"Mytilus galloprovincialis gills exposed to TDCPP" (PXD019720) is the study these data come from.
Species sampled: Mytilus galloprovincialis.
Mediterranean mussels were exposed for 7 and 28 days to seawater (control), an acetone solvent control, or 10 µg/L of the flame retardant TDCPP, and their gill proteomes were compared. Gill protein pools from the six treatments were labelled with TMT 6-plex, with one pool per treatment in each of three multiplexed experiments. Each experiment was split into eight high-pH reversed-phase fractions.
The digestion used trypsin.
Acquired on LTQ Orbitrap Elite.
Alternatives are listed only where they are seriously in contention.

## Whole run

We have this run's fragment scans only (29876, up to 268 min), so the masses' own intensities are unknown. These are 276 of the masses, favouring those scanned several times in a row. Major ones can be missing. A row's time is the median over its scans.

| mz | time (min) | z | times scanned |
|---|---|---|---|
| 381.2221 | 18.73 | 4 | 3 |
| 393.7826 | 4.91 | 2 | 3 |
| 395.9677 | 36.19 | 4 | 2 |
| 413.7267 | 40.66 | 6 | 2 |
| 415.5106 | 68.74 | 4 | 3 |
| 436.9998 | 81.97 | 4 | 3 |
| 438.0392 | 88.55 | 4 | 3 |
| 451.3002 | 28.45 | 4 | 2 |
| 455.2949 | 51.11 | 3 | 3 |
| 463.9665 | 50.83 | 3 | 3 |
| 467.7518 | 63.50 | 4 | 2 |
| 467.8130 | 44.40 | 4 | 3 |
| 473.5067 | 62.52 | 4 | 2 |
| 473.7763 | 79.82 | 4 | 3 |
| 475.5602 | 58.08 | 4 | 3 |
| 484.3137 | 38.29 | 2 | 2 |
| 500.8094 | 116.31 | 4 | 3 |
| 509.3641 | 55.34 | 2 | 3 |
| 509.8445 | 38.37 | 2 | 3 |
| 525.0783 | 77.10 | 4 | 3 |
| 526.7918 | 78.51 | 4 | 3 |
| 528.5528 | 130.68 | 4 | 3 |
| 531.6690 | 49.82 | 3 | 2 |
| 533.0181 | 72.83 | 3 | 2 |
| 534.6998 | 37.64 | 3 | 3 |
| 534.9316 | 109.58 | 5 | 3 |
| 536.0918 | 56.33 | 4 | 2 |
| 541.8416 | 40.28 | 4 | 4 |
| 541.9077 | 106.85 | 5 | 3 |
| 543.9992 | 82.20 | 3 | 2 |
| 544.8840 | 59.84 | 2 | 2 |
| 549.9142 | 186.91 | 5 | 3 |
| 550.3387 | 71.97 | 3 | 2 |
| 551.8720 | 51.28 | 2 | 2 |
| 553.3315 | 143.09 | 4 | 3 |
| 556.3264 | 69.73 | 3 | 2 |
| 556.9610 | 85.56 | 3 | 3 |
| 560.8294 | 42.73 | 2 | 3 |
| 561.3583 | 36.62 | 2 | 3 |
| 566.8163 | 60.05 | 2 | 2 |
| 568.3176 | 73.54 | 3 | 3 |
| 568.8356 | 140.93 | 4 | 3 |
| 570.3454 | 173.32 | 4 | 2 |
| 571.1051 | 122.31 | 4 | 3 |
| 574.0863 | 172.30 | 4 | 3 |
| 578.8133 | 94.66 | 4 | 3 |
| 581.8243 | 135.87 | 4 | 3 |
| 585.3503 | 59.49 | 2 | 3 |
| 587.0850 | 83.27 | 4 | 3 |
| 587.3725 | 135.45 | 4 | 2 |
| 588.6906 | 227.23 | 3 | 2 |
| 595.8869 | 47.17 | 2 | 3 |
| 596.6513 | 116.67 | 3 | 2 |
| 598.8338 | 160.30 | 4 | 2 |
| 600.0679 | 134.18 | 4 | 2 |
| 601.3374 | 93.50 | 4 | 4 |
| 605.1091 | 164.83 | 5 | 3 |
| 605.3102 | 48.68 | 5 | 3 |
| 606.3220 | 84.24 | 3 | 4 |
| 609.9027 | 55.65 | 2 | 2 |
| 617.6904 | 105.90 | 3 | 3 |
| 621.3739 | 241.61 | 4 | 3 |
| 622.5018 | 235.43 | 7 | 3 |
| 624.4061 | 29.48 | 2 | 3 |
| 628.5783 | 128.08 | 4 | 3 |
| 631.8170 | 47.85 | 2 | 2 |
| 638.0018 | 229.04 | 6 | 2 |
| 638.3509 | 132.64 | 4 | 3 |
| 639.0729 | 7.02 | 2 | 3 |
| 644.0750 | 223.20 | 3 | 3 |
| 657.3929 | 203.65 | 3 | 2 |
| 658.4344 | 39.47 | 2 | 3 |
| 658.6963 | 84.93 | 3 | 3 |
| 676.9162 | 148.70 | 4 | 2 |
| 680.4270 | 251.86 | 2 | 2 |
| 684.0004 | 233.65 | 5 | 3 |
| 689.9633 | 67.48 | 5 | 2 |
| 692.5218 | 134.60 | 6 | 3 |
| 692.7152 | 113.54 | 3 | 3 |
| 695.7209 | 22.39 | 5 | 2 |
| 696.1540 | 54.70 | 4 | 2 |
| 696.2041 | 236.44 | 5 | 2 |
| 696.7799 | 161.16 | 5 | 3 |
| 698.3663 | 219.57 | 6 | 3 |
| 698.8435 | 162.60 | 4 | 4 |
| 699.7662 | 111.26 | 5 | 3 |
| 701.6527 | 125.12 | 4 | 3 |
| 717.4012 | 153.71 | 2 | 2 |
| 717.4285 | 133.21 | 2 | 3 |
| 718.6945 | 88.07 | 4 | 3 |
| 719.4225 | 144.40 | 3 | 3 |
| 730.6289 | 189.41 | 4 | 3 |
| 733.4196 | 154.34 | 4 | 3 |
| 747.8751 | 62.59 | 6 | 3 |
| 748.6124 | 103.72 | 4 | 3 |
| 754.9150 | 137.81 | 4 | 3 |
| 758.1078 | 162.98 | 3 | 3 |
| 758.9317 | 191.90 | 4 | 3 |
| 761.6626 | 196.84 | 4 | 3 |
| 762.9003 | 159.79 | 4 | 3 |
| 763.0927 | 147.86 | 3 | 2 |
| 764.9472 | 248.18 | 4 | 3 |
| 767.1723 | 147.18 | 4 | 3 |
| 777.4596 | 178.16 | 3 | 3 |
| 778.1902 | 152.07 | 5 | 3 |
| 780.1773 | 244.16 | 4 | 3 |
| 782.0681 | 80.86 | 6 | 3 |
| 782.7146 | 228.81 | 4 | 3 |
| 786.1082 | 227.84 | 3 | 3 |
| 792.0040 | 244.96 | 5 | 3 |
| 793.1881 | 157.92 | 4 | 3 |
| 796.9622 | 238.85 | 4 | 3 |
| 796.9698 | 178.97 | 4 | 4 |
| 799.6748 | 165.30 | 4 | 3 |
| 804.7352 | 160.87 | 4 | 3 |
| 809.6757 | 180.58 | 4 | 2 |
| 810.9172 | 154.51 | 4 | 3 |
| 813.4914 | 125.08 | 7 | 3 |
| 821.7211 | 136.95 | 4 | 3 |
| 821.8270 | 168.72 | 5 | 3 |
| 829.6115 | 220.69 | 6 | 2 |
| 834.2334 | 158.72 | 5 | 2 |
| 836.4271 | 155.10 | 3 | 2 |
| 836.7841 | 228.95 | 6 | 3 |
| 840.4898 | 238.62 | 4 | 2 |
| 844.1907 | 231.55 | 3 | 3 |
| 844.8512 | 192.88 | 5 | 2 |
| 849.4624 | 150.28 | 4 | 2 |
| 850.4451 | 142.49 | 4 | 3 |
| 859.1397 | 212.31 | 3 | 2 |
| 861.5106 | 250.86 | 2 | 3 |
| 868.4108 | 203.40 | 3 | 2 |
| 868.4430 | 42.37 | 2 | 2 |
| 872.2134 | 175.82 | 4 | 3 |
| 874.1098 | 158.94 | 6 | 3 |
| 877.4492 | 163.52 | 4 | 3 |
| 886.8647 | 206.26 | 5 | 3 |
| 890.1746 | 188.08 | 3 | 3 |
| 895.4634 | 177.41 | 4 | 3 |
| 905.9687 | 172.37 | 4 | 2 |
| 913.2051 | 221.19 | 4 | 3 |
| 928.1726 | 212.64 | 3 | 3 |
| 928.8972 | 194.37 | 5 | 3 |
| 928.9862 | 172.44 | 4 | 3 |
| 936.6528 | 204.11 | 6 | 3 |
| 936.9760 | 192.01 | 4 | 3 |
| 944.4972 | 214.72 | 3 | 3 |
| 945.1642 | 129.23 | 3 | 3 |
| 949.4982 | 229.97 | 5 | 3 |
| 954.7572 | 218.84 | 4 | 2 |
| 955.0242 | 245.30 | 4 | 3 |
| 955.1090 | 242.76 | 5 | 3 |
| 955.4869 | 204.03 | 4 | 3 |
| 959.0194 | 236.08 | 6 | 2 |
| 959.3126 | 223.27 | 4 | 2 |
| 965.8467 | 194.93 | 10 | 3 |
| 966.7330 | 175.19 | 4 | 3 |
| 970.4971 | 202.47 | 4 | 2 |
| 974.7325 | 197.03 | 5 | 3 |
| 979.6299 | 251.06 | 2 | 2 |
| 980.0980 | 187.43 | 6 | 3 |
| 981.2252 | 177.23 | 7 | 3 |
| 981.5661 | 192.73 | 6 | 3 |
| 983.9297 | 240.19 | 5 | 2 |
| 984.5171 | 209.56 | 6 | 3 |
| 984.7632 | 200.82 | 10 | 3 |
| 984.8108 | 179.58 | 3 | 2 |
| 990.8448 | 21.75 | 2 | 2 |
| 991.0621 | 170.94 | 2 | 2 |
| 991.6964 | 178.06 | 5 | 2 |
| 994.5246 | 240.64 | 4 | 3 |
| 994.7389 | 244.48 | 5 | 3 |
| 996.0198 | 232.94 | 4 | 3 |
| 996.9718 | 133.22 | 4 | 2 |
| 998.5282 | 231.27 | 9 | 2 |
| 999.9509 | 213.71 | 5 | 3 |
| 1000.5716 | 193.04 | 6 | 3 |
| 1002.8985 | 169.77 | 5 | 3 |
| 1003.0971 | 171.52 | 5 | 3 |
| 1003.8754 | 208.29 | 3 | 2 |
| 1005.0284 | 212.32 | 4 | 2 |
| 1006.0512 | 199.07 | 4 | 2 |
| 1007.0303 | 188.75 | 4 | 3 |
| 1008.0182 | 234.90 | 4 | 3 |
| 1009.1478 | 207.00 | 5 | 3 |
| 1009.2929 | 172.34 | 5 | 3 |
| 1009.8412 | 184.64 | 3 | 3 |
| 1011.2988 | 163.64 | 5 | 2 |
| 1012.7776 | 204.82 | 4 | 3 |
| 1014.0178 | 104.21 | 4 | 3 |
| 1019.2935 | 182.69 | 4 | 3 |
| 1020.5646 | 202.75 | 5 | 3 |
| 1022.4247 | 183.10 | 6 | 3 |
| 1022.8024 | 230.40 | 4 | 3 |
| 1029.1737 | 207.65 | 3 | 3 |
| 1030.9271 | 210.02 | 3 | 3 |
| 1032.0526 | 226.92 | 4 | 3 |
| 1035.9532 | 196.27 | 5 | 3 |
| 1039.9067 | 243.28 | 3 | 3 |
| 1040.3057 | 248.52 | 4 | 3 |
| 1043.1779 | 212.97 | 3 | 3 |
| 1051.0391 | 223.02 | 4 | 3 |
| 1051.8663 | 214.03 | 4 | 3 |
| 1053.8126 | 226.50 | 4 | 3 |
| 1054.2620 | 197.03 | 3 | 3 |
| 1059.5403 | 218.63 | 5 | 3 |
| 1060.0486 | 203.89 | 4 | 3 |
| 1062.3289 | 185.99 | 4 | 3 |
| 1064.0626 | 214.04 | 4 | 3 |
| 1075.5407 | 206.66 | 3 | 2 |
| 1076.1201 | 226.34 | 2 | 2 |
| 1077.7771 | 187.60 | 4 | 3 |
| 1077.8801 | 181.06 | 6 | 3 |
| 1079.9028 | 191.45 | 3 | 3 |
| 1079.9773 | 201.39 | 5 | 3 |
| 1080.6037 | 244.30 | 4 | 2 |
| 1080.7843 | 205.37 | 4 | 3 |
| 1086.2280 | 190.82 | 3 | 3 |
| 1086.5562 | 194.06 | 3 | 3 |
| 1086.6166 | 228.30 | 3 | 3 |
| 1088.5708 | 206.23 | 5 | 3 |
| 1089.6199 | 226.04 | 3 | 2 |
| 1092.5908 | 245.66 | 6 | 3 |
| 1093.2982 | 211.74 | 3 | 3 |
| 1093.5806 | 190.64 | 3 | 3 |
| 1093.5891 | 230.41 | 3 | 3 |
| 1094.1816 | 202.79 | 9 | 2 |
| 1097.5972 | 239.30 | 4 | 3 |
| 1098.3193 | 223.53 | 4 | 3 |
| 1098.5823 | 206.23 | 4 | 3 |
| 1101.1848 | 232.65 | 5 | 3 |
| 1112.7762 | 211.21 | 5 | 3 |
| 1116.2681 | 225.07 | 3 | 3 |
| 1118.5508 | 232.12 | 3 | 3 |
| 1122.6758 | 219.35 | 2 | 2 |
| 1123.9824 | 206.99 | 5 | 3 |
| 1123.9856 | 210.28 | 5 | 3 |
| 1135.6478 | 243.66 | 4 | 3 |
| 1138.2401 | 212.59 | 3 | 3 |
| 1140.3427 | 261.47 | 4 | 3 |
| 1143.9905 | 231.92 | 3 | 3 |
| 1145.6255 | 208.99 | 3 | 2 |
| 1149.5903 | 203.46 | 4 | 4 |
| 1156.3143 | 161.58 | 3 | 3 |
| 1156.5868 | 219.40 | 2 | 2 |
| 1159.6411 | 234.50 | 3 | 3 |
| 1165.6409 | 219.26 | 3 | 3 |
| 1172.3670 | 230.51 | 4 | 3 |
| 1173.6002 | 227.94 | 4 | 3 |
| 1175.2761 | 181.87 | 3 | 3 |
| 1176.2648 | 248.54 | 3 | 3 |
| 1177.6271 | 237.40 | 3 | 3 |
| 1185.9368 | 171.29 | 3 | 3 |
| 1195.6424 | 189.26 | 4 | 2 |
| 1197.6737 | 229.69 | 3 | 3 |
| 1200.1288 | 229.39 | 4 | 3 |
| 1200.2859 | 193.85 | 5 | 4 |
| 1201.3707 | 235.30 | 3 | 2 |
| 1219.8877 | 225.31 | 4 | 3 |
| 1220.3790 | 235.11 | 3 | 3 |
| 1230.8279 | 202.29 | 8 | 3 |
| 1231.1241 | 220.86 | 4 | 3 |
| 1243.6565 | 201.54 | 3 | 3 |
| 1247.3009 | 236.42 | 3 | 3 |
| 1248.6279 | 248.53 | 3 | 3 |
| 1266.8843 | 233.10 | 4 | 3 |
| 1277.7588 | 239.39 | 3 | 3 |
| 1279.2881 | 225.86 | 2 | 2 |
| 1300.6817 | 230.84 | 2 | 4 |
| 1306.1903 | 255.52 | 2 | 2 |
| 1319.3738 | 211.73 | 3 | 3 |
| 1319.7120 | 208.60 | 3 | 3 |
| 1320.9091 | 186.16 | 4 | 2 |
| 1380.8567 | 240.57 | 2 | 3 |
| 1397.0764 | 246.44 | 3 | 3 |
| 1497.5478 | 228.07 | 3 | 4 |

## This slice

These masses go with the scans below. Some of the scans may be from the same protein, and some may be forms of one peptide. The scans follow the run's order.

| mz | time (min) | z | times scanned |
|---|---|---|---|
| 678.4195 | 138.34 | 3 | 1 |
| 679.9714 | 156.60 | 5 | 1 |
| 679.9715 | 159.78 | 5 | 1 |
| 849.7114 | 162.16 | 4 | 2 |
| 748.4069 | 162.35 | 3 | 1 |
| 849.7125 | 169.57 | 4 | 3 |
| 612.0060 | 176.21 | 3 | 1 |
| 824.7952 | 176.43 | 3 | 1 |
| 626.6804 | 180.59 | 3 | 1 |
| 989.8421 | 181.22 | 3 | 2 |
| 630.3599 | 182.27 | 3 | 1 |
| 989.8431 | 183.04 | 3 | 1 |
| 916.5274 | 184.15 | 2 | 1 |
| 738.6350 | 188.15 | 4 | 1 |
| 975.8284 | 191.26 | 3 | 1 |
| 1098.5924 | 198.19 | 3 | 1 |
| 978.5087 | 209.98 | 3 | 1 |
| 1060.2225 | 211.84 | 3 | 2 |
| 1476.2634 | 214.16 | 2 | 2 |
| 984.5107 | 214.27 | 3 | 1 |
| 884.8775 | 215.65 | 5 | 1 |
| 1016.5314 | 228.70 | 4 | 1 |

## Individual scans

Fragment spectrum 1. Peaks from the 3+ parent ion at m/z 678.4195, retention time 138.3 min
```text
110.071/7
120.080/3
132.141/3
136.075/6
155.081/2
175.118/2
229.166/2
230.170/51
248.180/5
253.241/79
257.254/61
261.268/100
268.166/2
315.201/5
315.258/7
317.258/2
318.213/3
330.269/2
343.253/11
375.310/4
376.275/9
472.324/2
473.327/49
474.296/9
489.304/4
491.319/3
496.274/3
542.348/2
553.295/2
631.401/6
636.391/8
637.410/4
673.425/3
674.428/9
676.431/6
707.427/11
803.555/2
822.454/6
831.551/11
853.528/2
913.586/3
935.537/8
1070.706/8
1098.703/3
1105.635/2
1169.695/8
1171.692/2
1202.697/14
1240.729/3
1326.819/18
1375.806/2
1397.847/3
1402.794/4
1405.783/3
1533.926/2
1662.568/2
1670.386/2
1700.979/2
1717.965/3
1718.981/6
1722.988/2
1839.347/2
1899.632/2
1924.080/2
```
Fragment annotation:
376.275,y1 +K(tmt)
473.327,y2 +P
542.348,y3 +S(-h2o)
1202.697,y9
343.253,b1 +(tmt)-I
474.296,b2 +M
831.551,b3 +K(tmt)
315.258,a1
803.555,a3
136.075,imm. Y
230.170,intact tag
Ranked matches:
1. (tmt)-IMK(tmt)TYTVVPS(-h2o)PK(tmt), fair, 65%
2. (tmt)-IMK(tmt)T(-h2o)YTVVPSPK(tmt), speculative, 10%
3. (tmt)-IMK(tmt)TYT(-h2o)VVPSPK(tmt), speculative, 10%
From: a variant or close relative of Tubulin beta chain (MGAL_10B065237, A0A8B6EYF6)

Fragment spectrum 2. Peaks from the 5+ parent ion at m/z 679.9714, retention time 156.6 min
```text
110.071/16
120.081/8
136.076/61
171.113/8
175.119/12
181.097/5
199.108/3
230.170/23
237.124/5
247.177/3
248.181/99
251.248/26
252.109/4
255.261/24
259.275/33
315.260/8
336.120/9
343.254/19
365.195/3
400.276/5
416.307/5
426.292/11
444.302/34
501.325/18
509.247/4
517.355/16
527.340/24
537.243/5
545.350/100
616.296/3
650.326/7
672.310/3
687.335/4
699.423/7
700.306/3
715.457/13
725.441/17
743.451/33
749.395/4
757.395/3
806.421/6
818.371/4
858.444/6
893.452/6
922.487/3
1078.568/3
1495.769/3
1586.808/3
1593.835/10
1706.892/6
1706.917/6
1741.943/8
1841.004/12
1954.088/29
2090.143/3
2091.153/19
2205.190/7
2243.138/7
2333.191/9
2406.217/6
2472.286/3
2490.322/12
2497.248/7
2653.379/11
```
Fragment annotation:
175.119,y1 +R
650.326,y5
749.395,y6 +V
806.421,y7 +G
893.452,y8 +S
343.254,b1 +(tmt)-L
315.260,a1
110.071,imm. H
136.076,imm. Y
230.170,intact tag
Ranked matches:
1. (tmt)-LK(tmt)LSTPSYGDLNHLVSSTMSGVTTC(cam)LR, tentative, 60%
From: a variant or close relative of Tubulin beta chain (MGAL_10B065237, A0A8B6EYF6), if the peptide is right

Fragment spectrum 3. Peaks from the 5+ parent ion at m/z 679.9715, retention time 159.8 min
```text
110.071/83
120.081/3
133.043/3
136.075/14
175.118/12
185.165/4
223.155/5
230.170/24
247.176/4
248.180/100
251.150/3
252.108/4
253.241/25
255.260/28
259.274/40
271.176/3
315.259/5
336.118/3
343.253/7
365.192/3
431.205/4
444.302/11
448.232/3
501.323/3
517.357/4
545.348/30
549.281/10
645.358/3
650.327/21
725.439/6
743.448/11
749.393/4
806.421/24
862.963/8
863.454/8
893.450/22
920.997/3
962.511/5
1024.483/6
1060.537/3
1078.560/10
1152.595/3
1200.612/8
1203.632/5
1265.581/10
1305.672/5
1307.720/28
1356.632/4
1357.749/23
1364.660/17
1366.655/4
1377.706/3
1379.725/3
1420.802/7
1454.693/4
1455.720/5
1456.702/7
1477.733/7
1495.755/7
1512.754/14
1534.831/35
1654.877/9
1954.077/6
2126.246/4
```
Fragment annotation:
175.118,y1 +R
448.232,y3 +C(cam)L
549.281,y4 +T
650.327,y5 +T
749.393,y6 +V
806.421,y7 +G
893.450,y8 +S
1024.483,y9 +M
343.253,b1 +(tmt)-L
271.176,y2-NH3
431.205,y3-NH3
315.259,a1
336.118,YGD internal
365.192,LNH internal
110.071,imm. H
133.043,imm. C(cam)
136.075,imm. Y
230.170,intact tag
Ranked matches:
1. (tmt)-LK(tmt)LSTPSYGDLNHLVSSTMSGVTTC(cam)LR, good, 90%
From: a variant or close relative of Tubulin beta chain (MGAL_10B065237, A0A8B6EYF6)

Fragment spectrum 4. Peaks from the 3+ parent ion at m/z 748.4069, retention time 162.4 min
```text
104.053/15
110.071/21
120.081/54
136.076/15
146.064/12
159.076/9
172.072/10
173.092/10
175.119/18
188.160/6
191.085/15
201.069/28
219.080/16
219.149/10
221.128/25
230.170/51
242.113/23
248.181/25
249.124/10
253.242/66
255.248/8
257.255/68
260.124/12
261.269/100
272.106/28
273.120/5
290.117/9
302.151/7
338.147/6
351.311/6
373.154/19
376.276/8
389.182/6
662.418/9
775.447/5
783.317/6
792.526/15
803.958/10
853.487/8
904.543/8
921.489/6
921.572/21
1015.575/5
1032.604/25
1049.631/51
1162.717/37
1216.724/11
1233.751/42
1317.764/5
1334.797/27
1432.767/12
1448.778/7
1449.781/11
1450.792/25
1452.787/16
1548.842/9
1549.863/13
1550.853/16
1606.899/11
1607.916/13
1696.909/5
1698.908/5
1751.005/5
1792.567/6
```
Fragment annotation:
175.119,y1 +R
792.526,y4 +LFK(tmt)
921.572,y5 +E
1049.631,y6 +Q
1162.717,y7 +I
1233.751,y8 +A
1334.797,y9 +T
775.447,y11 2+ +NT
1606.899,y12 +G
803.958,y12 2+
853.487,y13 2+ +V
219.080,b2 +MS
290.117,b3 +A
662.418,y3-NH3
904.543,y5-NH3
1032.604,y6-NH3
1216.724,y8-NH3
1317.764,y9-NH3
201.069,b2-H2O
272.106,b3-H2O
373.154,b4-H2O
191.085,a2
159.076,SA internal
172.072,GN internal
173.092,AT internal
221.128,TF-CO internal
242.113,SAT-H2O internal
249.124,TF internal
260.124,SAT internal
273.120,GNT internal
104.053,imm. M
120.081,imm. F
230.170,intact tag
1607.916,y12 isotope
Ranked matches:
1. MSATFVGNTTAIQELFK(tmt)R, firm, 99%
From: a variant or close relative of Tubulin beta chain (MGAL_10B065237, A0A8B6EYF6)

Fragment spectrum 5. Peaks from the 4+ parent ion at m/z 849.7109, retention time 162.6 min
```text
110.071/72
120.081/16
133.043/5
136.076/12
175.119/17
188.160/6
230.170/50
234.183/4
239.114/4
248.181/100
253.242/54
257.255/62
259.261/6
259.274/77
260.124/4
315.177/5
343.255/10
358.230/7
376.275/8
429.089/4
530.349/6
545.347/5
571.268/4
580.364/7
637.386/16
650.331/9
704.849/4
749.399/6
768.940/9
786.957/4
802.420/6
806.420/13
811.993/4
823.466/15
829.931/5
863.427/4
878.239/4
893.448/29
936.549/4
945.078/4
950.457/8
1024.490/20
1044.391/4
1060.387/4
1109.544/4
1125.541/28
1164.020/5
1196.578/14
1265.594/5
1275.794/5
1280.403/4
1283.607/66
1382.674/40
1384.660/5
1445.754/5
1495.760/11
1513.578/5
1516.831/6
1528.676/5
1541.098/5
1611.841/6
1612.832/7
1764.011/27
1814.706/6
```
The same neutral mass as scan 3, in a different charge state, but 3 min later. The peaks in common include scan 3's b1, y1, y5, y6, y7, y8 and y9.
Fragment annotation:
175.119,y1 +R
650.331,y5
749.399,y6 +V
806.420,y7 +G
893.448,y8 +S
1024.490,y9 +M
1125.541,y10 +T
343.255,b1 +(tmt)-L
1283.607,y24-NH3 2+
110.071,imm. H
133.043,imm. C(cam)
136.076,imm. Y
230.170,intact tag
Ranked matches:
1. (tmt)-LK(tmt)LSTPSYGDLNHLVSSTMSGVTTC(cam)LR, good, 90%
From: a variant or close relative of Tubulin beta chain (MGAL_10B065237, A0A8B6EYF6)

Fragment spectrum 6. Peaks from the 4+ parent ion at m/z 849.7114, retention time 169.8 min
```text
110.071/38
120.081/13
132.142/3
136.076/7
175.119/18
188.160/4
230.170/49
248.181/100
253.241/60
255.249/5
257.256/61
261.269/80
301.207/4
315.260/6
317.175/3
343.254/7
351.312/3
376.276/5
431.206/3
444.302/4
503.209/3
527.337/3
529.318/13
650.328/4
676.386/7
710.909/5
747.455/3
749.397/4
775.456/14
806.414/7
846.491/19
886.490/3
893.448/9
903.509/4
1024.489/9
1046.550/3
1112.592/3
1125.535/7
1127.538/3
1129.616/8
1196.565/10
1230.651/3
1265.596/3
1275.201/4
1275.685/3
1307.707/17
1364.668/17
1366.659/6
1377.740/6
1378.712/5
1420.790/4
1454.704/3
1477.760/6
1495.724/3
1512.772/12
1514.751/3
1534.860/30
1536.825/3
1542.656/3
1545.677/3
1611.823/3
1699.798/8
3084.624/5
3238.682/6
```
Same precursor as scan 5, but 7 min later. Recurring here: that scan's b1, y1, y5, y6, y7, y8, y9 and y10.
Fragment annotation:
175.119,y1 +R
650.328,y5
749.397,y6 +V
806.414,y7 +G
893.448,y8 +S
1024.489,y9 +M
1125.535,y10 +T
343.254,b1 +(tmt)-L
431.206,y3-NH3
315.260,a1
110.071,imm. H
136.076,imm. Y
230.170,intact tag
Ranked matches:
1. (tmt)-LK(tmt)LSTPSYGDLNHLVSSTMSGVTTC(cam)LR, good, 90%
From: a variant or close relative of Tubulin beta chain (MGAL_10B065237, A0A8B6EYF6)

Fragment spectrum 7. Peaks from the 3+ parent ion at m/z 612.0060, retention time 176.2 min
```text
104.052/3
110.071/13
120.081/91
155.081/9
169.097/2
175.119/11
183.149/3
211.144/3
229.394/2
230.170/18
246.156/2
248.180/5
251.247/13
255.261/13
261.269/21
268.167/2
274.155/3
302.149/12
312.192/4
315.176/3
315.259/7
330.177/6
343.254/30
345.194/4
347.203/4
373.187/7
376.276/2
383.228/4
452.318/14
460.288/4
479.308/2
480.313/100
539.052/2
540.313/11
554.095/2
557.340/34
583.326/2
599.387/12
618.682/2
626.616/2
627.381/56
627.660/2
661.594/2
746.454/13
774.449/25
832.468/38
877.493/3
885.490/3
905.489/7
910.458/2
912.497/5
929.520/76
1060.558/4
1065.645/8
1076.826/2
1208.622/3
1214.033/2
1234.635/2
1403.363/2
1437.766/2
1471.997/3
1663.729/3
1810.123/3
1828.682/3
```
Fragment annotation:
175.119,y1 +R
246.156,y2 +A
347.203,y3 +T
460.288,y4 +L
557.340,y5 +P
832.468,y8 +GFA
929.520,y9 +P
1060.558,y10 +M
343.254,b1 +(tmt)-L
480.313,b2 +H
627.381,b3 +F
774.449,b4 +F
905.489,b5 +M
330.177,y3-NH3
540.313,y5-NH3
912.497,y9-NH3
315.259,a1
452.318,a2
599.387,a3
746.454,a4
877.493,a5
155.081,PG internal
169.097,AP internal
183.149,PL-CO internal
211.144,PL internal
302.149,PGF internal
312.192,PLT internal
373.187,PGFA internal
383.228,APLT internal
583.326,PGFAPL internal
104.052,imm. M
110.071,imm. H
120.081,imm. F
230.170,intact tag
Ranked matches:
1. (tmt)-LHFFMPGFAPLTAR, firm, 99%
From: a variant or close relative of Tubulin beta chain (MGAL_10B065237, A0A8B6EYF6)

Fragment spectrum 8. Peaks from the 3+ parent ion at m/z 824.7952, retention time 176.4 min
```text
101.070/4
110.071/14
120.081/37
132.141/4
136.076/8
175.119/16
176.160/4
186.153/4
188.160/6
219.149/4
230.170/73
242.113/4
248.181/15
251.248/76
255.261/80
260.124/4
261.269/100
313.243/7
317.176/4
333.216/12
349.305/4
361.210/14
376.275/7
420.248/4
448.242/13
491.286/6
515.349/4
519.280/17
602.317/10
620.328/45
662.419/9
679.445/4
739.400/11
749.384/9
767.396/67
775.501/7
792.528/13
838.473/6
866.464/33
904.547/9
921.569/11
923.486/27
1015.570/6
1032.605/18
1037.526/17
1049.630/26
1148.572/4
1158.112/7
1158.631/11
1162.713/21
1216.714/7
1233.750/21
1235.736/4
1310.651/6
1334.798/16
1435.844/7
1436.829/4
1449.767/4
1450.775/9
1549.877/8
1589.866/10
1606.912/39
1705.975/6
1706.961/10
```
Compared with scan 4, the neutral mass is about 229.16 Da heavier. Shared peaks include that scan's y1, y4, y5, y6, y7, y8, y9 and y12. Shifted by that mass: that scan's b2 to 448.242, b3 to 519.280.
Fragment annotation:
175.119,y1 +R
679.445,y3 +FK(tmt)
792.528,y4 +L
921.569,y5 +E
1049.630,y6 +Q
1162.713,y7 +I
1233.750,y8 +A
1334.798,y9 +T
1435.844,y10 +T
1549.877,y11 +N
1606.912,y12 +G
1705.975,y13 +V
361.210,b1 +(tmt)-M
448.242,b2 +S
519.280,b3 +A
620.328,b4 +T
767.396,b5 +F
866.464,b6 +V
923.486,b7 +G
1037.526,b8 +N
1310.651,b11 +TTA
515.349,y2-NH3
662.419,y3-NH3
775.501,y4-NH3
904.547,y5-NH3
1032.605,y6-NH3
1216.714,y8-NH3
602.317,b4-H2O
749.384,b5-H2O
333.216,a1
420.248,a2
491.286,a3
739.400,a5
838.473,a6
242.113,SAT-H2O internal
260.124,SAT internal
101.070,imm. Q
120.081,imm. F
230.170,intact tag
Ranked matches:
1. (tmt)-MSATFVGNTTAIQELFK(tmt)R, firm, 99%
From: a variant or close relative of Tubulin beta chain (MGAL_10B065237, A0A8B6EYF6)

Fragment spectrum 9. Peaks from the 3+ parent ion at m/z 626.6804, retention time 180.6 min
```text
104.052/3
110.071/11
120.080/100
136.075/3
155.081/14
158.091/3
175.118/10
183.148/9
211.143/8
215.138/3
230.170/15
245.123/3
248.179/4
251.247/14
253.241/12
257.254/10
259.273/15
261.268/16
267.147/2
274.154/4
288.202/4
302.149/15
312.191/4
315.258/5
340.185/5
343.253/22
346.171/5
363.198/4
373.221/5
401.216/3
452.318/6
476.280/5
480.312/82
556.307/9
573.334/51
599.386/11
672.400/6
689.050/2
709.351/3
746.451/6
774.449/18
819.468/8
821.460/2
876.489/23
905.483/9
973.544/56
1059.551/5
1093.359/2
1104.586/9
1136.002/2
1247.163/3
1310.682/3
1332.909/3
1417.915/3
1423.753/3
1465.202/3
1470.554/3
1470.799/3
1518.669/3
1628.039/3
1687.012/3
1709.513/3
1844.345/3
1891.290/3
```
Fragment annotation:
175.118,y1 +R
363.198,y3 +TS
476.280,y4 +L
573.334,y5 +P
672.400,y6 +V
819.468,y7 +F
876.489,y8 +G
973.544,y9 +P
1104.586,y10 +M
343.253,b1 +(tmt)-L
480.312,b2 +H
774.449,b4 +FF
905.483,b5 +M
1059.551,b7 +PG
158.091,y1-NH3
245.123,y2-NH3
346.171,y3-NH3
556.307,y5-NH3
315.258,a1
452.318,a2
599.386,a3
746.451,a4
155.081,PG internal
183.148,PL-CO internal
211.143,PL internal
215.138,LT internal
302.149,PGF internal
312.191,PLT internal
401.216,PGFV internal
104.052,imm. M
110.071,imm. H
120.080,imm. F
230.170,intact tag
Ranked matches:
1. (tmt)-LHFFMPGFVPLTSR, firm, 99%
From: a variant or close relative of Tubulin beta chain (MGAL_10B065237, A0A8B6EYF6)

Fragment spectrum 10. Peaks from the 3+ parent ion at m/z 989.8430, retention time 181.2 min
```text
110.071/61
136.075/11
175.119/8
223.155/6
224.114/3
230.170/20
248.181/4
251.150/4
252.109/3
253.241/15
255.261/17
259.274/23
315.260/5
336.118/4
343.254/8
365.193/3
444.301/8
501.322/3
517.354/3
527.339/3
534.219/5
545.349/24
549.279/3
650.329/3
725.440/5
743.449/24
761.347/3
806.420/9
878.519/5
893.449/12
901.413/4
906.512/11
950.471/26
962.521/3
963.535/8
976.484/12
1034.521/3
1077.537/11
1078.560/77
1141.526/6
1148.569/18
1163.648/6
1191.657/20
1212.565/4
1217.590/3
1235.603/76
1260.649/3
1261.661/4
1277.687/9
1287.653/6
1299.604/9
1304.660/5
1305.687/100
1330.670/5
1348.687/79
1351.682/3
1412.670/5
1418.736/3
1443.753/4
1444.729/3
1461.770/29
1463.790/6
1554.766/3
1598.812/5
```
Fragment annotation:
175.119,y1 +R
549.279,y4 +TC(cam)L
650.329,y5 +T
806.420,y7 +GV
893.449,y8 +S
1141.526,y10 +TM(ox)
1212.565,y11 +A
1299.604,y12 +S
1412.670,y13 +I
343.254,b1 +(tmt)-L
444.301,b2 +T
545.349,b3 +T
743.449,b5 +PT
906.512,b6 +Y
963.535,b7 +G
1078.560,b8 +D
1191.657,b9 +L
1305.687,b10 +N
1260.649,b22 2+
976.484,y9-CH4SO
1077.537,y10-CH4SO
1148.569,y11-CH4SO
1235.603,y12-CH4SO
1348.687,y13-CH4SO
1461.770,y14-CH4SO
527.339,b3-H2O
725.440,b5-H2O
315.260,a1
517.354,a3
878.519,a6
1163.648,a9
1277.687,a10
223.155,HL-CO internal
224.114,NH-CO internal
251.150,HL internal
252.109,NH internal
336.118,YGD internal
365.193,LNH internal
534.219,PTYGD internal
110.071,imm. H
136.075,imm. Y
230.170,intact tag
Ranked matches:
1. (tmt)-LTTPTYGDLNHLISATM(ox)SGVTTC(cam)LR, firm, 99%
From: a variant or close relative of Tubulin beta chain (MGAL_10B065237, A0A8B6EYF6)

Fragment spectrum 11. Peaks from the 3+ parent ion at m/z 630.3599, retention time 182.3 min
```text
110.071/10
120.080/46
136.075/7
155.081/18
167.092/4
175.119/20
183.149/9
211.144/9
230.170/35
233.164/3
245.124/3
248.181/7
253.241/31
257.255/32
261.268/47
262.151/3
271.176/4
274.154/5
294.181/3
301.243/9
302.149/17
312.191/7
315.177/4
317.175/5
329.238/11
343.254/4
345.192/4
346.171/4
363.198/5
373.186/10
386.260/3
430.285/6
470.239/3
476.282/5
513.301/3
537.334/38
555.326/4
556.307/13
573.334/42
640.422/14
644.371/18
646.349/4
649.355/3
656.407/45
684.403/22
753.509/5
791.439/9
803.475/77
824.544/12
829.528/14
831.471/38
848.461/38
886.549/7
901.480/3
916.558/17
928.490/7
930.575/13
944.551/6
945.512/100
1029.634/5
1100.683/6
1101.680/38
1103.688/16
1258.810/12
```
Fragment annotation:
175.119,y1 +R
262.151,y2 +S
363.198,y3 +T
476.282,y4 +L
573.334,y5 +P
644.371,y6 +A
791.439,y7 +F
848.461,y8 +G
945.512,y9 +P
343.254,b1 +(tmt)-L
537.334,b2 +H(cam)
684.403,b3 +F
831.471,b4 +F
944.551,b5 +I
245.124,y2-NH3
345.192,y3-H2O
346.171,y3-NH3
555.326,y5-H2O
556.307,y5-NH3
928.490,y9-NH3
656.407,a3
803.475,a4
916.558,a5
155.081,PG internal
183.149,IP-CO internal
211.144,IP internal
294.181,PLT-H2O internal
302.149,PGF internal
312.191,PLT internal
373.186,PGFA internal
470.239,PGFAP internal
110.071,imm. H
120.080,imm. F
230.170,intact tag
Ranked matches:
1. (tmt)-LH(cam)FFIPGFAPLTSR, good, 90%
From: a variant or close relative of Tubulin beta chain (MGAL_10B065237, A0A8B6EYF6)

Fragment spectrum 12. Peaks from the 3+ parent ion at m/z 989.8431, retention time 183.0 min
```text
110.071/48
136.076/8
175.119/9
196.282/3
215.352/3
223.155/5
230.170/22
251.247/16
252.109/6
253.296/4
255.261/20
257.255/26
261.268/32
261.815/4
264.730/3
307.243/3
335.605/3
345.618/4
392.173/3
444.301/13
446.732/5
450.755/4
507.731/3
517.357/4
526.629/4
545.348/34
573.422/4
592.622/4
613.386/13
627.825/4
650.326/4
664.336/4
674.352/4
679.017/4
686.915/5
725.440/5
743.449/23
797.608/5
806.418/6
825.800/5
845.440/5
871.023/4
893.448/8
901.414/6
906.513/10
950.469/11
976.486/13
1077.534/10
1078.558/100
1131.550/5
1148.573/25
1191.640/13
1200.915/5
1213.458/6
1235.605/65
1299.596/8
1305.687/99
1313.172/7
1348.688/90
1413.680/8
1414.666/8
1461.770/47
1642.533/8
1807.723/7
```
Same precursor as scan 10, but 2 min later. Recurring here: that scan's b8, b9, b10, y1, y5, y7, y8 and y12.
Fragment annotation:
175.119,y1 +R
650.326,y5
806.418,y7 +GV
893.448,y8 +S
1299.596,y12
444.301,b2 +(tmt)-LT
545.348,b3 +T
743.449,b5 +PT
906.513,b6 +Y
1078.558,b8 +GD
1191.640,b9 +L
1305.687,b10 +N
976.486,y9-CH4SO
1077.534,y10-CH4SO
1148.573,y11-CH4SO
1235.605,y12-CH4SO
1348.688,y13-CH4SO
1461.770,y14-CH4SO
725.440,b5-H2O
517.357,a3
252.109,NH internal
110.071,imm. H
136.076,imm. Y
230.170,intact tag
Ranked matches:
1. (tmt)-LTTPTYGDLNHLISATM(ox)SGVTTC(cam)LR, firm, 99%
From: a variant or close relative of Tubulin beta chain (MGAL_10B065237, A0A8B6EYF6)

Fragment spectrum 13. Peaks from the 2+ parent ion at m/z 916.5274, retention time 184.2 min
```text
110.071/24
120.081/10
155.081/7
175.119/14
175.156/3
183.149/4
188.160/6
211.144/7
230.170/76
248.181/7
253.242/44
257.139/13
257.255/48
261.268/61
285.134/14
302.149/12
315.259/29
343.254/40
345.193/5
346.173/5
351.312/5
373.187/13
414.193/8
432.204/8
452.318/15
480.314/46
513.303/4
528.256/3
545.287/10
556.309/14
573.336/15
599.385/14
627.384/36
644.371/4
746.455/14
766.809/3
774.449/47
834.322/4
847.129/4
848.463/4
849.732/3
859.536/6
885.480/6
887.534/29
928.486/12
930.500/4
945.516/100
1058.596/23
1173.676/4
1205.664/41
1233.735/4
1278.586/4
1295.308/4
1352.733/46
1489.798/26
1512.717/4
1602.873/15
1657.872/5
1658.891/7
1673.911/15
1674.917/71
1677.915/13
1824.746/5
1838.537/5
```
Compared with scan 11, this peptide measures about 57.02 Da lighter. Recurring here: scan 11's b1, y1, y5, y6, y8 and y9. Moved by the same mass: that scan's b2 to 480.314, b3 to 627.384, b4 to 774.449, b5 to 887.534.
Fragment annotation:
175.119,y1 +R
573.336,y5
644.371,y6 +A
848.463,y8 +GF
945.516,y9 +P
1058.596,y10 +I
1205.664,y11 +F
1352.733,y12 +F
1489.798,y13 +H
343.254,b1 +(tmt)-L
480.314,b2 +H
627.384,b3 +F
774.449,b4 +F
887.534,b5 +I
346.173,y3-NH3
556.309,y5-NH3
928.486,y9-NH3
315.259,a1
452.318,a2
599.385,a3
746.455,a4
859.536,a5
155.081,PG internal
183.149,IP-CO internal
211.144,IP internal
257.139,HF-CO internal
285.134,HF internal
302.149,PGF internal
373.187,PGFA internal
432.204,HFF internal
545.287,HFFI internal
110.071,imm. H
120.081,imm. F
230.170,intact tag
Ranked matches:
1. (tmt)-LHFFIPGFAPLTSR, firm, 99%
From: a variant or close relative of Tubulin beta chain (MGAL_10B065237, A0A8B6EYF6)

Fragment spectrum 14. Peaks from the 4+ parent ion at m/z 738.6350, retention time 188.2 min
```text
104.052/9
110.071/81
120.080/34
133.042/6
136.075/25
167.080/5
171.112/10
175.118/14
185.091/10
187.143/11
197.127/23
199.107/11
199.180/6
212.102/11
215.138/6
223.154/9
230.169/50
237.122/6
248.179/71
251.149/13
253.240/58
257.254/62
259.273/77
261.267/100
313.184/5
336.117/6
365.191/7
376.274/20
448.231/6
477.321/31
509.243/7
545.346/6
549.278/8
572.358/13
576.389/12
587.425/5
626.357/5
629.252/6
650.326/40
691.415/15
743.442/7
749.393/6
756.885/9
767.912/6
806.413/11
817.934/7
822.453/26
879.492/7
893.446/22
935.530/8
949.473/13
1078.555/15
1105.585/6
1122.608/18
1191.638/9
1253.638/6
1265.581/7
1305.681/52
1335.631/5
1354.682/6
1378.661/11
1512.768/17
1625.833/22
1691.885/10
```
Against scan 10, this peptide measures about 16.00 Da lighter. The peaks in common include scan 10's b8, b9, b10, y1, y4, y5, y7 and y8.
Fragment annotation:
175.118,y1 +R
448.231,y3 +C(cam)L
549.278,y4 +T
650.326,y5 +T
749.393,y6 +V
806.413,y7 +G
893.446,y8 +S
545.346,b3 +(tmt)-LTT
743.442,b5 +PT
1078.555,b8 +YGD
1191.638,b9 +L
1305.681,b10 +N
1265.581,y12-H2O
1378.661,y13-H2O
336.117,YGD internal
365.191,LNH internal
104.052,imm. M
110.071,imm. H
133.042,imm. C(cam)
136.075,imm. Y
230.169,intact tag
Ranked matches:
1. (tmt)-LTTPTYGDLNHLISATMSGVTTC(cam)LR, firm, 99%
From: a variant or close relative of Tubulin beta chain (MGAL_10B065237, A0A8B6EYF6)

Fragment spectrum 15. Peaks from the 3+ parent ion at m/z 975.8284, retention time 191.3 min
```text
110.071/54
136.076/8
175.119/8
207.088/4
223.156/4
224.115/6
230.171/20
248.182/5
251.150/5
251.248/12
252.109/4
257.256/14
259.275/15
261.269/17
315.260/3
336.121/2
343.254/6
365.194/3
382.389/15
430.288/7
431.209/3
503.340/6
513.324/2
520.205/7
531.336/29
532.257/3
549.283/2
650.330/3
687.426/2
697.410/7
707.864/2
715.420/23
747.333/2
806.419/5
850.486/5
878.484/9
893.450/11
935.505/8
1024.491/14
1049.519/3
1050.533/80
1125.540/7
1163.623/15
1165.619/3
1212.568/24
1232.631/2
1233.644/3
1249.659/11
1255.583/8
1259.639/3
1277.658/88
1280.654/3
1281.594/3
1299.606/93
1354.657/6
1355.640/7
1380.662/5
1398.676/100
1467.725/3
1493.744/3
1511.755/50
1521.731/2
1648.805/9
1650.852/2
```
Against scan 5, this peptide measures about 470.35 Da lighter. Recurring here: scan 5's b1, y1, y5, y7, y8, y9 and y10.
Fragment annotation:
175.119,y1 +R
549.283,y4 +TC(cam)L
650.330,y5 +T
806.419,y7 +GV
893.450,y8 +S
1024.491,y9 +M
1125.540,y10 +T
1212.568,y11 +S
1299.606,y12 +S
1398.676,y13 +V
1511.755,y14 +L
1648.805,y15 +H
343.254,b1 +(tmt)-L
430.288,b2 +S
531.336,b3 +T
715.420,b5 +PS
878.484,b6 +Y
935.505,b7 +G
1050.533,b8 +D
1163.623,b9 +L
1277.658,b10 +N
707.864,b11 2+ +H
431.209,y3-NH3
532.257,y4-NH3
1281.594,y12-H2O
1380.662,y13-H2O
1493.744,y14-H2O
513.324,b3-H2O
697.410,b5-H2O
1259.639,b10-H2O
315.260,a1
503.340,a3
687.426,a5
850.486,a6
1249.659,a10
223.156,HL-CO internal
224.115,NH-CO internal
251.150,HL internal
252.109,NH internal
336.121,YGD internal
365.194,LNH internal
520.205,PSYGD internal
110.071,imm. H
136.076,imm. Y
230.171,intact tag
Ranked matches:
1. (tmt)-LSTPSYGDLNHLVSSTMSGVTTC(cam)LR, firm, 99%
From: a variant or close relative of Tubulin beta chain (MGAL_10B065237, A0A8B6EYF6)

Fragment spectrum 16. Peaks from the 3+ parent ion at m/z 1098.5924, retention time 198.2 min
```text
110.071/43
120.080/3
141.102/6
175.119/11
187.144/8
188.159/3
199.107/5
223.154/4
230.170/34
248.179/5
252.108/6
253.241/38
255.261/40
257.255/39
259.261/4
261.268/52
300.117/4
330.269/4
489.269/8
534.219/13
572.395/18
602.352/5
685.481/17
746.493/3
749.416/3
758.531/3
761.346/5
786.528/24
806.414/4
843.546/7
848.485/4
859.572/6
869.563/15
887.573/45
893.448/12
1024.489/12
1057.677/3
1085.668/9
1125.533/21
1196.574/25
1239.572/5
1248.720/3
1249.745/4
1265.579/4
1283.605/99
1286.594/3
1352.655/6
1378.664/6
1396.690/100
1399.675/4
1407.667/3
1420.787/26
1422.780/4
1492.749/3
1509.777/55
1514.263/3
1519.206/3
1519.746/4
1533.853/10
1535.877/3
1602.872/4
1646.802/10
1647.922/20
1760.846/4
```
Relative to scan 14, this peptide measures about 342.24 Da heavier. Recurring here: that scan's y1, y7 and y8. Shifted by that mass: that scan's b3 to 887.573 (b6 here), b5 to 1085.668 (b8 here), b8 to 1420.787 (b11 here), b9 to 1533.853 (b12 here), b10 to 1647.922 (b13 here).
Fragment annotation:
175.119,y1 +R
806.414,y7
893.448,y8 +S
1024.489,y9 +M
1125.533,y10 +T
1196.574,y11 +A
1283.605,y12 +S
1396.690,y13 +I
1509.777,y14 +L
572.395,b3 +TLK(tmt)
685.481,b4 +L
786.528,b5 +T
887.573,b6 +T
1085.668,b8 +PT
1248.720,b9 +Y
1420.787,b11 +GD
1533.853,b12 +L
1647.922,b13 +N
1265.579,y12-H2O
1378.664,y13-H2O
1492.749,y14-NH3
1352.655,y25-H2O 2+
869.563,b6-H2O
187.144,a2
758.531,a5
1057.677,a8
199.107,TP internal
252.108,NH internal
534.219,PTYGD internal
110.071,imm. H
230.170,intact tag
Ranked matches:
1. TLK(tmt)LTTPTYGDLNHLISATMSGVTTC(cam)LR, good, 90%
From: a variant or close relative of Tubulin beta chain (MGAL_10B065237, A0A8B6EYF6)

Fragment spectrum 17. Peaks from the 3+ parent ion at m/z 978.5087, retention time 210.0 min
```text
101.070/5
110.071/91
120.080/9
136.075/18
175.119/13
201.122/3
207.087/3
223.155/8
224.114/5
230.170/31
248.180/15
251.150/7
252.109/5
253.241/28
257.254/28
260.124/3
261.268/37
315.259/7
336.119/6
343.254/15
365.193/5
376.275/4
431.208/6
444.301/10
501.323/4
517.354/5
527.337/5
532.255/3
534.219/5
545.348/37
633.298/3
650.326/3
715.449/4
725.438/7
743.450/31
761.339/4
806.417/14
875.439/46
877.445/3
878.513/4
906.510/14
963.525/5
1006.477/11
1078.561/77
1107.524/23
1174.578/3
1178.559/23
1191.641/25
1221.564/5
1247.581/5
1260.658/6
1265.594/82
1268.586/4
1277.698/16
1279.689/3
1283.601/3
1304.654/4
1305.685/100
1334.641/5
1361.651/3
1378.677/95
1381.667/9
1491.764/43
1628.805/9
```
Against scan 14, the neutral mass is about 18.01 Da lighter. Shared peaks include scan 14's b3, b5, b8, b9, b10, y1, y5 and y7. Shifted by that mass: scan 14's y8 to 875.439.
Fragment annotation:
175.119,y1 +R
650.326,y5
806.417,y7 +GV
875.439,y8 +S(-h2o)
1006.477,y9 +M
1107.524,y10 +T
1178.559,y11 +A
1265.594,y12 +S
633.298,y12 2+
1378.677,y13 +I
1491.764,y14 +L
343.254,b1 +(tmt)-L
444.301,b2 +T
545.348,b3 +T
743.450,b5 +PT
906.510,b6 +Y
963.525,b7 +G
1078.561,b8 +D
1191.641,b9 +L
1305.685,b10 +N
431.208,y3-NH3
532.255,y4-NH3
1247.581,y12-H2O
1361.651,y13-NH3
527.337,b3-H2O
725.438,b5-H2O
315.259,a1
517.354,a3
715.449,a5
878.513,a6
1277.698,a10
201.122,IS internal
223.155,HL-CO internal
224.114,NH-CO internal
251.150,HL internal
252.109,NH internal
260.124,SAT internal
336.119,YGD internal
365.193,LNH internal
534.219,PTYGD internal
110.071,imm. H
136.075,imm. Y
230.170,intact tag
Ranked matches:
1. (tmt)-LTTPTYGDLNHLISATMS(-h2o)GVTTC(cam)LR, good, 90%
From: a variant or close relative of Tubulin beta chain (MGAL_10B065237, A0A8B6EYF6)

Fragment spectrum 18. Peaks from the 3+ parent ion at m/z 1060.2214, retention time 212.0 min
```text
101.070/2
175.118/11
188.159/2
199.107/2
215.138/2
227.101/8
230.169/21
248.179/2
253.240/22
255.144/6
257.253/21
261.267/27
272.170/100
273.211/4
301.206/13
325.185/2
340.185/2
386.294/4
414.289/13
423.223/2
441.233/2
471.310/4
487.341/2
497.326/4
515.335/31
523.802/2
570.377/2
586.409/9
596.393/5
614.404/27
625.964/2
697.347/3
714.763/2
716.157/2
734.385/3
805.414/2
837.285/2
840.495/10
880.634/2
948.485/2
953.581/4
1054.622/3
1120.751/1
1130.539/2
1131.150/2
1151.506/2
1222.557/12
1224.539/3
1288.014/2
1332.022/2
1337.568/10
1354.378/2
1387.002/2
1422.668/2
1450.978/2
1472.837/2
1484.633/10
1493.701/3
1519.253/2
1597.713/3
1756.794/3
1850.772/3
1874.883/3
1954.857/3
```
Fragment annotation:
175.118,y1 +R
272.170,y2 +P
1422.668,y10
1493.701,y11 +A
301.206,b1 +(tmt)-A
414.289,b2 +L
515.335,b3 +T
614.404,b4 +V
840.495,b6 +PE
953.581,b7 +L
1054.622,b8 +T
255.144,y2-NH3
497.326,b3-H2O
596.393,b4-H2O
273.211,a1
386.294,a2
487.341,a3
586.409,a4
199.107,PE-CO internal
215.138,LT internal
227.101,PE internal
340.185,PEL internal
441.233,PELT internal
697.347,PELTQQ internal
734.385,K(tmt)NMM internal
101.070,imm. Q
230.169,intact tag
Ranked matches:
1. (tmt)-ALTVPELTQQIFDAK(tmt)NMMAAC(cam)DPR, good, 90%
From: a variant or close relative of Tubulin beta chain (MGAL_10B065237, A0A8B6EYF6)

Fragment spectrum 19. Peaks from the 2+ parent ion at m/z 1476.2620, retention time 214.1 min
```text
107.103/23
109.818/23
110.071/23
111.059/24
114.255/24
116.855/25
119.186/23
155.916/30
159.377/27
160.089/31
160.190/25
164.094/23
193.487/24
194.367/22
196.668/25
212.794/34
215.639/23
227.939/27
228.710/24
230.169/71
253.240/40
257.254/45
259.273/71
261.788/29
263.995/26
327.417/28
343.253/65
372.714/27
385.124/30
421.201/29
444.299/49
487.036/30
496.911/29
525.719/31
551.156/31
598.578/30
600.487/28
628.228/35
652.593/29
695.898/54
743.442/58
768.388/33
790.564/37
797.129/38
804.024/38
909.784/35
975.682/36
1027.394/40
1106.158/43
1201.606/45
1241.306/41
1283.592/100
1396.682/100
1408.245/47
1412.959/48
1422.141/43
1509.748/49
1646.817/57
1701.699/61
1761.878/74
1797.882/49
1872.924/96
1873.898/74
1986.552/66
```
Against scan 10, this peptide measures about 16.00 Da lighter. Shared peaks include that scan's b1, b2 and b5. Shifted by that mass: scan 10's y12 to 1283.592, y13 to 1396.682.
Fragment annotation:
1283.592,y12
1396.682,y13 +I
1509.748,y14 +L
1646.817,y15 +H
343.253,b1 +(tmt)-L
444.299,b2 +T
743.442,b5 +TPT
110.071,imm. H
230.169,intact tag
Ranked matches:
1. (tmt)-LTTPTYGDLNHLISATMSGVTTC(cam)LR, good, 90%
From: a variant or close relative of Tubulin beta chain (MGAL_10B065237, A0A8B6EYF6)

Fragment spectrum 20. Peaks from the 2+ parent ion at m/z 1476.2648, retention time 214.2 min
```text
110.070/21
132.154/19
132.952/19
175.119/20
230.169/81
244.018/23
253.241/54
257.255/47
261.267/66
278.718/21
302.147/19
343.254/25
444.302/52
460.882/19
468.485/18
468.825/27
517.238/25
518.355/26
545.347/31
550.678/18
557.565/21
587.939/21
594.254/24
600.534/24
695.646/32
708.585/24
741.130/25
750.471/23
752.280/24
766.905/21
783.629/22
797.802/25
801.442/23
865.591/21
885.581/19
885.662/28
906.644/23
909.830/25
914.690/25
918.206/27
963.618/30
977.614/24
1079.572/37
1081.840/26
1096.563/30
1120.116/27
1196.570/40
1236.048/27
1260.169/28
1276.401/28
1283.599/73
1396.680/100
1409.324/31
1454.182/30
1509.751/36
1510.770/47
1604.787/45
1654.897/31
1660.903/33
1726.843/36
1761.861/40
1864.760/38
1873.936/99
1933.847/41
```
The same precursor as scan 19 and at about the same time. The peaks in common include that scan's b1, b2, y12, y13 and y14.
Fragment annotation:
175.119,y1 +R
1196.570,y11
1283.599,y12 +S
1396.680,y13 +I
1509.751,y14 +L
1873.936,y17 +LNH
343.254,b1 +(tmt)-L
444.302,b2 +T
545.347,b3 +T
110.070,imm. H
230.169,intact tag
Ranked matches:
1. (tmt)-LTTPTYGDLNHLISATMSGVTTC(cam)LR, good, 90%
From: a variant or close relative of Tubulin beta chain (MGAL_10B065237, A0A8B6EYF6)

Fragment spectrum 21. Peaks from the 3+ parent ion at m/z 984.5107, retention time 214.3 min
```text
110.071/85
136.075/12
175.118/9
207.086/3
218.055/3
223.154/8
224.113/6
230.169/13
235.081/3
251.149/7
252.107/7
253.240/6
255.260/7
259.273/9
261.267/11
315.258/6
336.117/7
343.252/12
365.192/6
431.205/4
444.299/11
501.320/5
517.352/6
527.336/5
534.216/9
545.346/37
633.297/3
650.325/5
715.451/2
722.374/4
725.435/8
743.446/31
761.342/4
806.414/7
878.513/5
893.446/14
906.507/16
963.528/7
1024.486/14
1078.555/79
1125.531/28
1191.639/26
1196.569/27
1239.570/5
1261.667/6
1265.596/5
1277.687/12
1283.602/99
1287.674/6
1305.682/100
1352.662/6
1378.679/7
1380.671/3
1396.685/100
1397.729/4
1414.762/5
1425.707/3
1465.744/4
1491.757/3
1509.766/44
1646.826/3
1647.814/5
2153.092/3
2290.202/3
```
Same neutral mass as scan 14, in a different charge state, but 26 min later. Recurring here: that scan's b5, b8, b9, b10, y1, y5, y7 and y8.
Fragment annotation:
175.118,y1 +R
650.325,y5
806.414,y7 +GV
893.446,y8 +S
1024.486,y9 +M
1125.531,y10 +T
1196.569,y11 +A
1283.602,y12 +S
1396.685,y13 +I
1509.766,y14 +L
1646.826,y15 +H
343.252,b1 +(tmt)-L
444.299,b2 +T
545.346,b3 +T
743.446,b5 +PT
906.507,b6 +Y
963.528,b7 +G
1078.555,b8 +D
1191.639,b9 +L
1305.682,b10 +N
431.205,y3-NH3
633.297,y5-NH3
1265.596,y12-H2O
1378.679,y13-H2O
1491.757,y14-H2O
527.336,b3-H2O
725.435,b5-H2O
1287.674,b10-H2O
1425.707,b11-NH3
315.258,a1
517.352,a3
715.451,a5
878.513,a6
1277.687,a10
223.154,HL-CO internal
224.113,NH-CO internal
251.149,HL internal
252.107,NH internal
336.117,YGD internal
365.192,LNH internal
534.216,PTYGD internal
110.071,imm. H
136.075,imm. Y
230.169,intact tag
Ranked matches:
1. (tmt)-LTTPTYGDLNHLISATMSGVTTC(cam)LR, firm, 99%
From: a variant or close relative of Tubulin beta chain (MGAL_10B065237, A0A8B6EYF6)

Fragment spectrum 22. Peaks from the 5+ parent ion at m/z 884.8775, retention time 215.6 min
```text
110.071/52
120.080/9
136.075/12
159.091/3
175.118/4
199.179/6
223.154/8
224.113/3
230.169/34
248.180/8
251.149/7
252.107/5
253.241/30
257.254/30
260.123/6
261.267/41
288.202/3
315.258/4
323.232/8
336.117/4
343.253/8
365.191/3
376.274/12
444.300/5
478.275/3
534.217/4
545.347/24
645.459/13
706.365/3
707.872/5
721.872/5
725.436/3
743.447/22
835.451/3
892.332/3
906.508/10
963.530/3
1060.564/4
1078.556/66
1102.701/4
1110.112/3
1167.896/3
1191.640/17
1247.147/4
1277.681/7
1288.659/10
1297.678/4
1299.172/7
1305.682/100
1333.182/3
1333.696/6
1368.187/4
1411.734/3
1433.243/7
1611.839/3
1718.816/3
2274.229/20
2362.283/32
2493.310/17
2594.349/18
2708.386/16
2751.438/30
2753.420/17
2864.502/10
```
Against scan 20, the neutral mass is about 1468.84 Da heavier. Shared peaks include that scan's b1, b2 and b3.
Fragment annotation:
376.274,y1 +K(tmt)
645.459,y3 +LR
323.232,y3 2+
2362.283,y19
2493.310,y20 +M
2594.349,y21 +T
1297.678,y21 2+
343.253,b1 +(tmt)-L
444.300,b2 +T
545.347,b3 +T
743.447,b5 +PT
906.508,b6 +Y
963.530,b7 +G
1078.556,b8 +D
1191.640,b9 +L
1305.682,b10 +N
721.872,b11 2+ +H
725.436,b5-H2O
1288.659,b10-NH3
315.258,a1
1277.681,a10
223.154,HL-CO internal
224.113,NH-CO internal
251.149,HL internal
252.107,NH internal
260.123,SAT internal
336.117,YGD internal
365.191,LNH internal
478.275,LNHL internal
534.217,PTYGD internal
110.071,imm. H
120.080,imm. F
136.075,imm. Y
230.169,intact tag
Ranked matches:
1. (tmt)-LTTPTYGDLNHLISATMSGVTTC(cam)LRFPGQLNADLRK(tmt), good, 90%
From: a variant or close relative of Tubulin beta chain (MGAL_10B065237, A0A8B6EYF6)

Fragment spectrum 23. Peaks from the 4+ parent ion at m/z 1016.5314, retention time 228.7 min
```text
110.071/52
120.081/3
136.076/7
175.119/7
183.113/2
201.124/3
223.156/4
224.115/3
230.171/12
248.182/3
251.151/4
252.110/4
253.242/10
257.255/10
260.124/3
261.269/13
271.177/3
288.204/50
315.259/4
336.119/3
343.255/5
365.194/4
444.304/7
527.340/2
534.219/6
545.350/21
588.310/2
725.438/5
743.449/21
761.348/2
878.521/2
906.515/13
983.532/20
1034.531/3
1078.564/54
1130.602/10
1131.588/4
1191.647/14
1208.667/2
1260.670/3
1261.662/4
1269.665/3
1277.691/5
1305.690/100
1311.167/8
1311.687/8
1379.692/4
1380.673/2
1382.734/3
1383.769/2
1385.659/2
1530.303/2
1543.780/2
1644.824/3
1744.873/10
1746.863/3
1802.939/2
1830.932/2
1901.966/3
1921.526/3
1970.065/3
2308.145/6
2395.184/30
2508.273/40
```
Relative to scan 22, this peptide measures about 357.25 Da lighter. Recurring here: that scan's b1, b2, b3, b5, b6, b8, b9 and b10. Moved by the same mass: that scan's y3 to 288.204 (y2 here).
Fragment annotation:
175.119,y1 +R
288.204,y2 +L
588.310,y5 +NAD
983.532,y9
1130.602,y10 +F
2308.145,y21
2395.184,y22 +S
2508.273,y23 +I
1311.167,y24 2+ +L
343.255,b1 +(tmt)-L
444.304,b2 +T
545.350,b3 +T
743.449,b5 +PT
906.515,b6 +Y
1078.564,b8 +GD
1191.647,b9 +L
1305.690,b10 +N
1830.932,b32 2+
271.177,y2-NH3
1269.665,y11-NH3
1744.873,y15-NH3
527.340,b3-H2O
725.438,b5-H2O
315.259,a1
878.521,a6
1277.691,a10
183.113,IS-H2O internal
201.124,IS internal
223.156,HL-CO internal
224.115,NH-CO internal
251.151,HL internal
252.110,NH internal
260.124,SAT internal
336.119,YGD internal
365.194,LNH internal
534.219,PTYGD internal
110.071,imm. H
120.081,imm. F
136.076,imm. Y
230.171,intact tag
Ranked matches:
1. (tmt)-LTTPTYGDLNHLISATMSGVTTC(cam)LRFPGQLNADLR, firm, 99%
From: a variant or close relative of Tubulin beta chain (MGAL_10B065237, A0A8B6EYF6)

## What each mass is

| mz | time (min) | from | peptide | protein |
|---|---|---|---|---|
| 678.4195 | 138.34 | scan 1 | (tmt)-IMK(tmt)TYTVVPS(-h2o)PK(tmt) (site uncertain) | a variant or close relative of Tubulin beta chain (A0A8B6EYF6) |
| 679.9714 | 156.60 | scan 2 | (tmt)-LK(tmt)LSTPSYGDLNHLVSSTMSGVTTC(cam)LR (uncertain) | a variant or close relative of Tubulin beta chain (A0A8B6EYF6), if the peptide is right |
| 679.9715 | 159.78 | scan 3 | (tmt)-LK(tmt)LSTPSYGDLNHLVSSTMSGVTTC(cam)LR | a variant or close relative of Tubulin beta chain (A0A8B6EYF6) |
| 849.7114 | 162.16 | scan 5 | (tmt)-LK(tmt)LSTPSYGDLNHLVSSTMSGVTTC(cam)LR | a variant or close relative of Tubulin beta chain (A0A8B6EYF6) |
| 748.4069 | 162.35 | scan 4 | MSATFVGNTTAIQELFK(tmt)R | a variant or close relative of Tubulin beta chain (A0A8B6EYF6) |
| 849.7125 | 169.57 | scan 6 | (tmt)-LK(tmt)LSTPSYGDLNHLVSSTMSGVTTC(cam)LR | a variant or close relative of Tubulin beta chain (A0A8B6EYF6) |
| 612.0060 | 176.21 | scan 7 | (tmt)-LHFFMPGFAPLTAR | a variant or close relative of Tubulin beta chain (A0A8B6EYF6) |
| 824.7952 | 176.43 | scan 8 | (tmt)-MSATFVGNTTAIQELFK(tmt)R | a variant or close relative of Tubulin beta chain (A0A8B6EYF6) |
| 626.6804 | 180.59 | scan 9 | (tmt)-LHFFMPGFVPLTSR | a variant or close relative of Tubulin beta chain (A0A8B6EYF6) |
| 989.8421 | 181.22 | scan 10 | (tmt)-LTTPTYGDLNHLISATM(ox)SGVTTC(cam)LR | a variant or close relative of Tubulin beta chain (A0A8B6EYF6) |
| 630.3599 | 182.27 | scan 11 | (tmt)-LH(cam)FFIPGFAPLTSR | a variant or close relative of Tubulin beta chain (A0A8B6EYF6) |
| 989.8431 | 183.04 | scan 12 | (tmt)-LTTPTYGDLNHLISATM(ox)SGVTTC(cam)LR | a variant or close relative of Tubulin beta chain (A0A8B6EYF6) |
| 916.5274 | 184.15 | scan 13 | (tmt)-LHFFIPGFAPLTSR | a variant or close relative of Tubulin beta chain (A0A8B6EYF6) |
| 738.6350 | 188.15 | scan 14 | (tmt)-LTTPTYGDLNHLISATMSGVTTC(cam)LR | a variant or close relative of Tubulin beta chain (A0A8B6EYF6) |
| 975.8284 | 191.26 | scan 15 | (tmt)-LSTPSYGDLNHLVSSTMSGVTTC(cam)LR | a variant or close relative of Tubulin beta chain (A0A8B6EYF6) |
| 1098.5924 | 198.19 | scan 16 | TLK(tmt)LTTPTYGDLNHLISATMSGVTTC(cam)LR | a variant or close relative of Tubulin beta chain (A0A8B6EYF6) |
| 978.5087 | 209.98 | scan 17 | (tmt)-LTTPTYGDLNHLISATMS(-h2o)GVTTC(cam)LR | a variant or close relative of Tubulin beta chain (A0A8B6EYF6) |
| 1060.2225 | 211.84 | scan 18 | (tmt)-ALTVPELTQQIFDAK(tmt)NMMAAC(cam)DPR | a variant or close relative of Tubulin beta chain (A0A8B6EYF6) |
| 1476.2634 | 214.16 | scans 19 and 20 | (tmt)-LTTPTYGDLNHLISATMSGVTTC(cam)LR | a variant or close relative of Tubulin beta chain (A0A8B6EYF6) |
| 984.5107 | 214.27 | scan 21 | (tmt)-LTTPTYGDLNHLISATMSGVTTC(cam)LR | a variant or close relative of Tubulin beta chain (A0A8B6EYF6) |
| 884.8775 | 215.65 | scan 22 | (tmt)-LTTPTYGDLNHLISATMSGVTTC(cam)LRFPGQLNADLRK(tmt) | a variant or close relative of Tubulin beta chain (A0A8B6EYF6) |
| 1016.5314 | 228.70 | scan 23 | (tmt)-LTTPTYGDLNHLISATMSGVTTC(cam)LRFPGQLNADLR | a variant or close relative of Tubulin beta chain (A0A8B6EYF6) |

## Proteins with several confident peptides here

- Scans 1, 3, 4, 5, 6, 7, 8, 9, 10, 11, 12, 13, 14, 15, 16, 17, 18, 19, 20, 21, 22 and 23: 12 peptides of Tubulin beta chain (MGAL_10B065237, A0A8B6EYF6) or of its close relatives. Scan 2 may belong here too.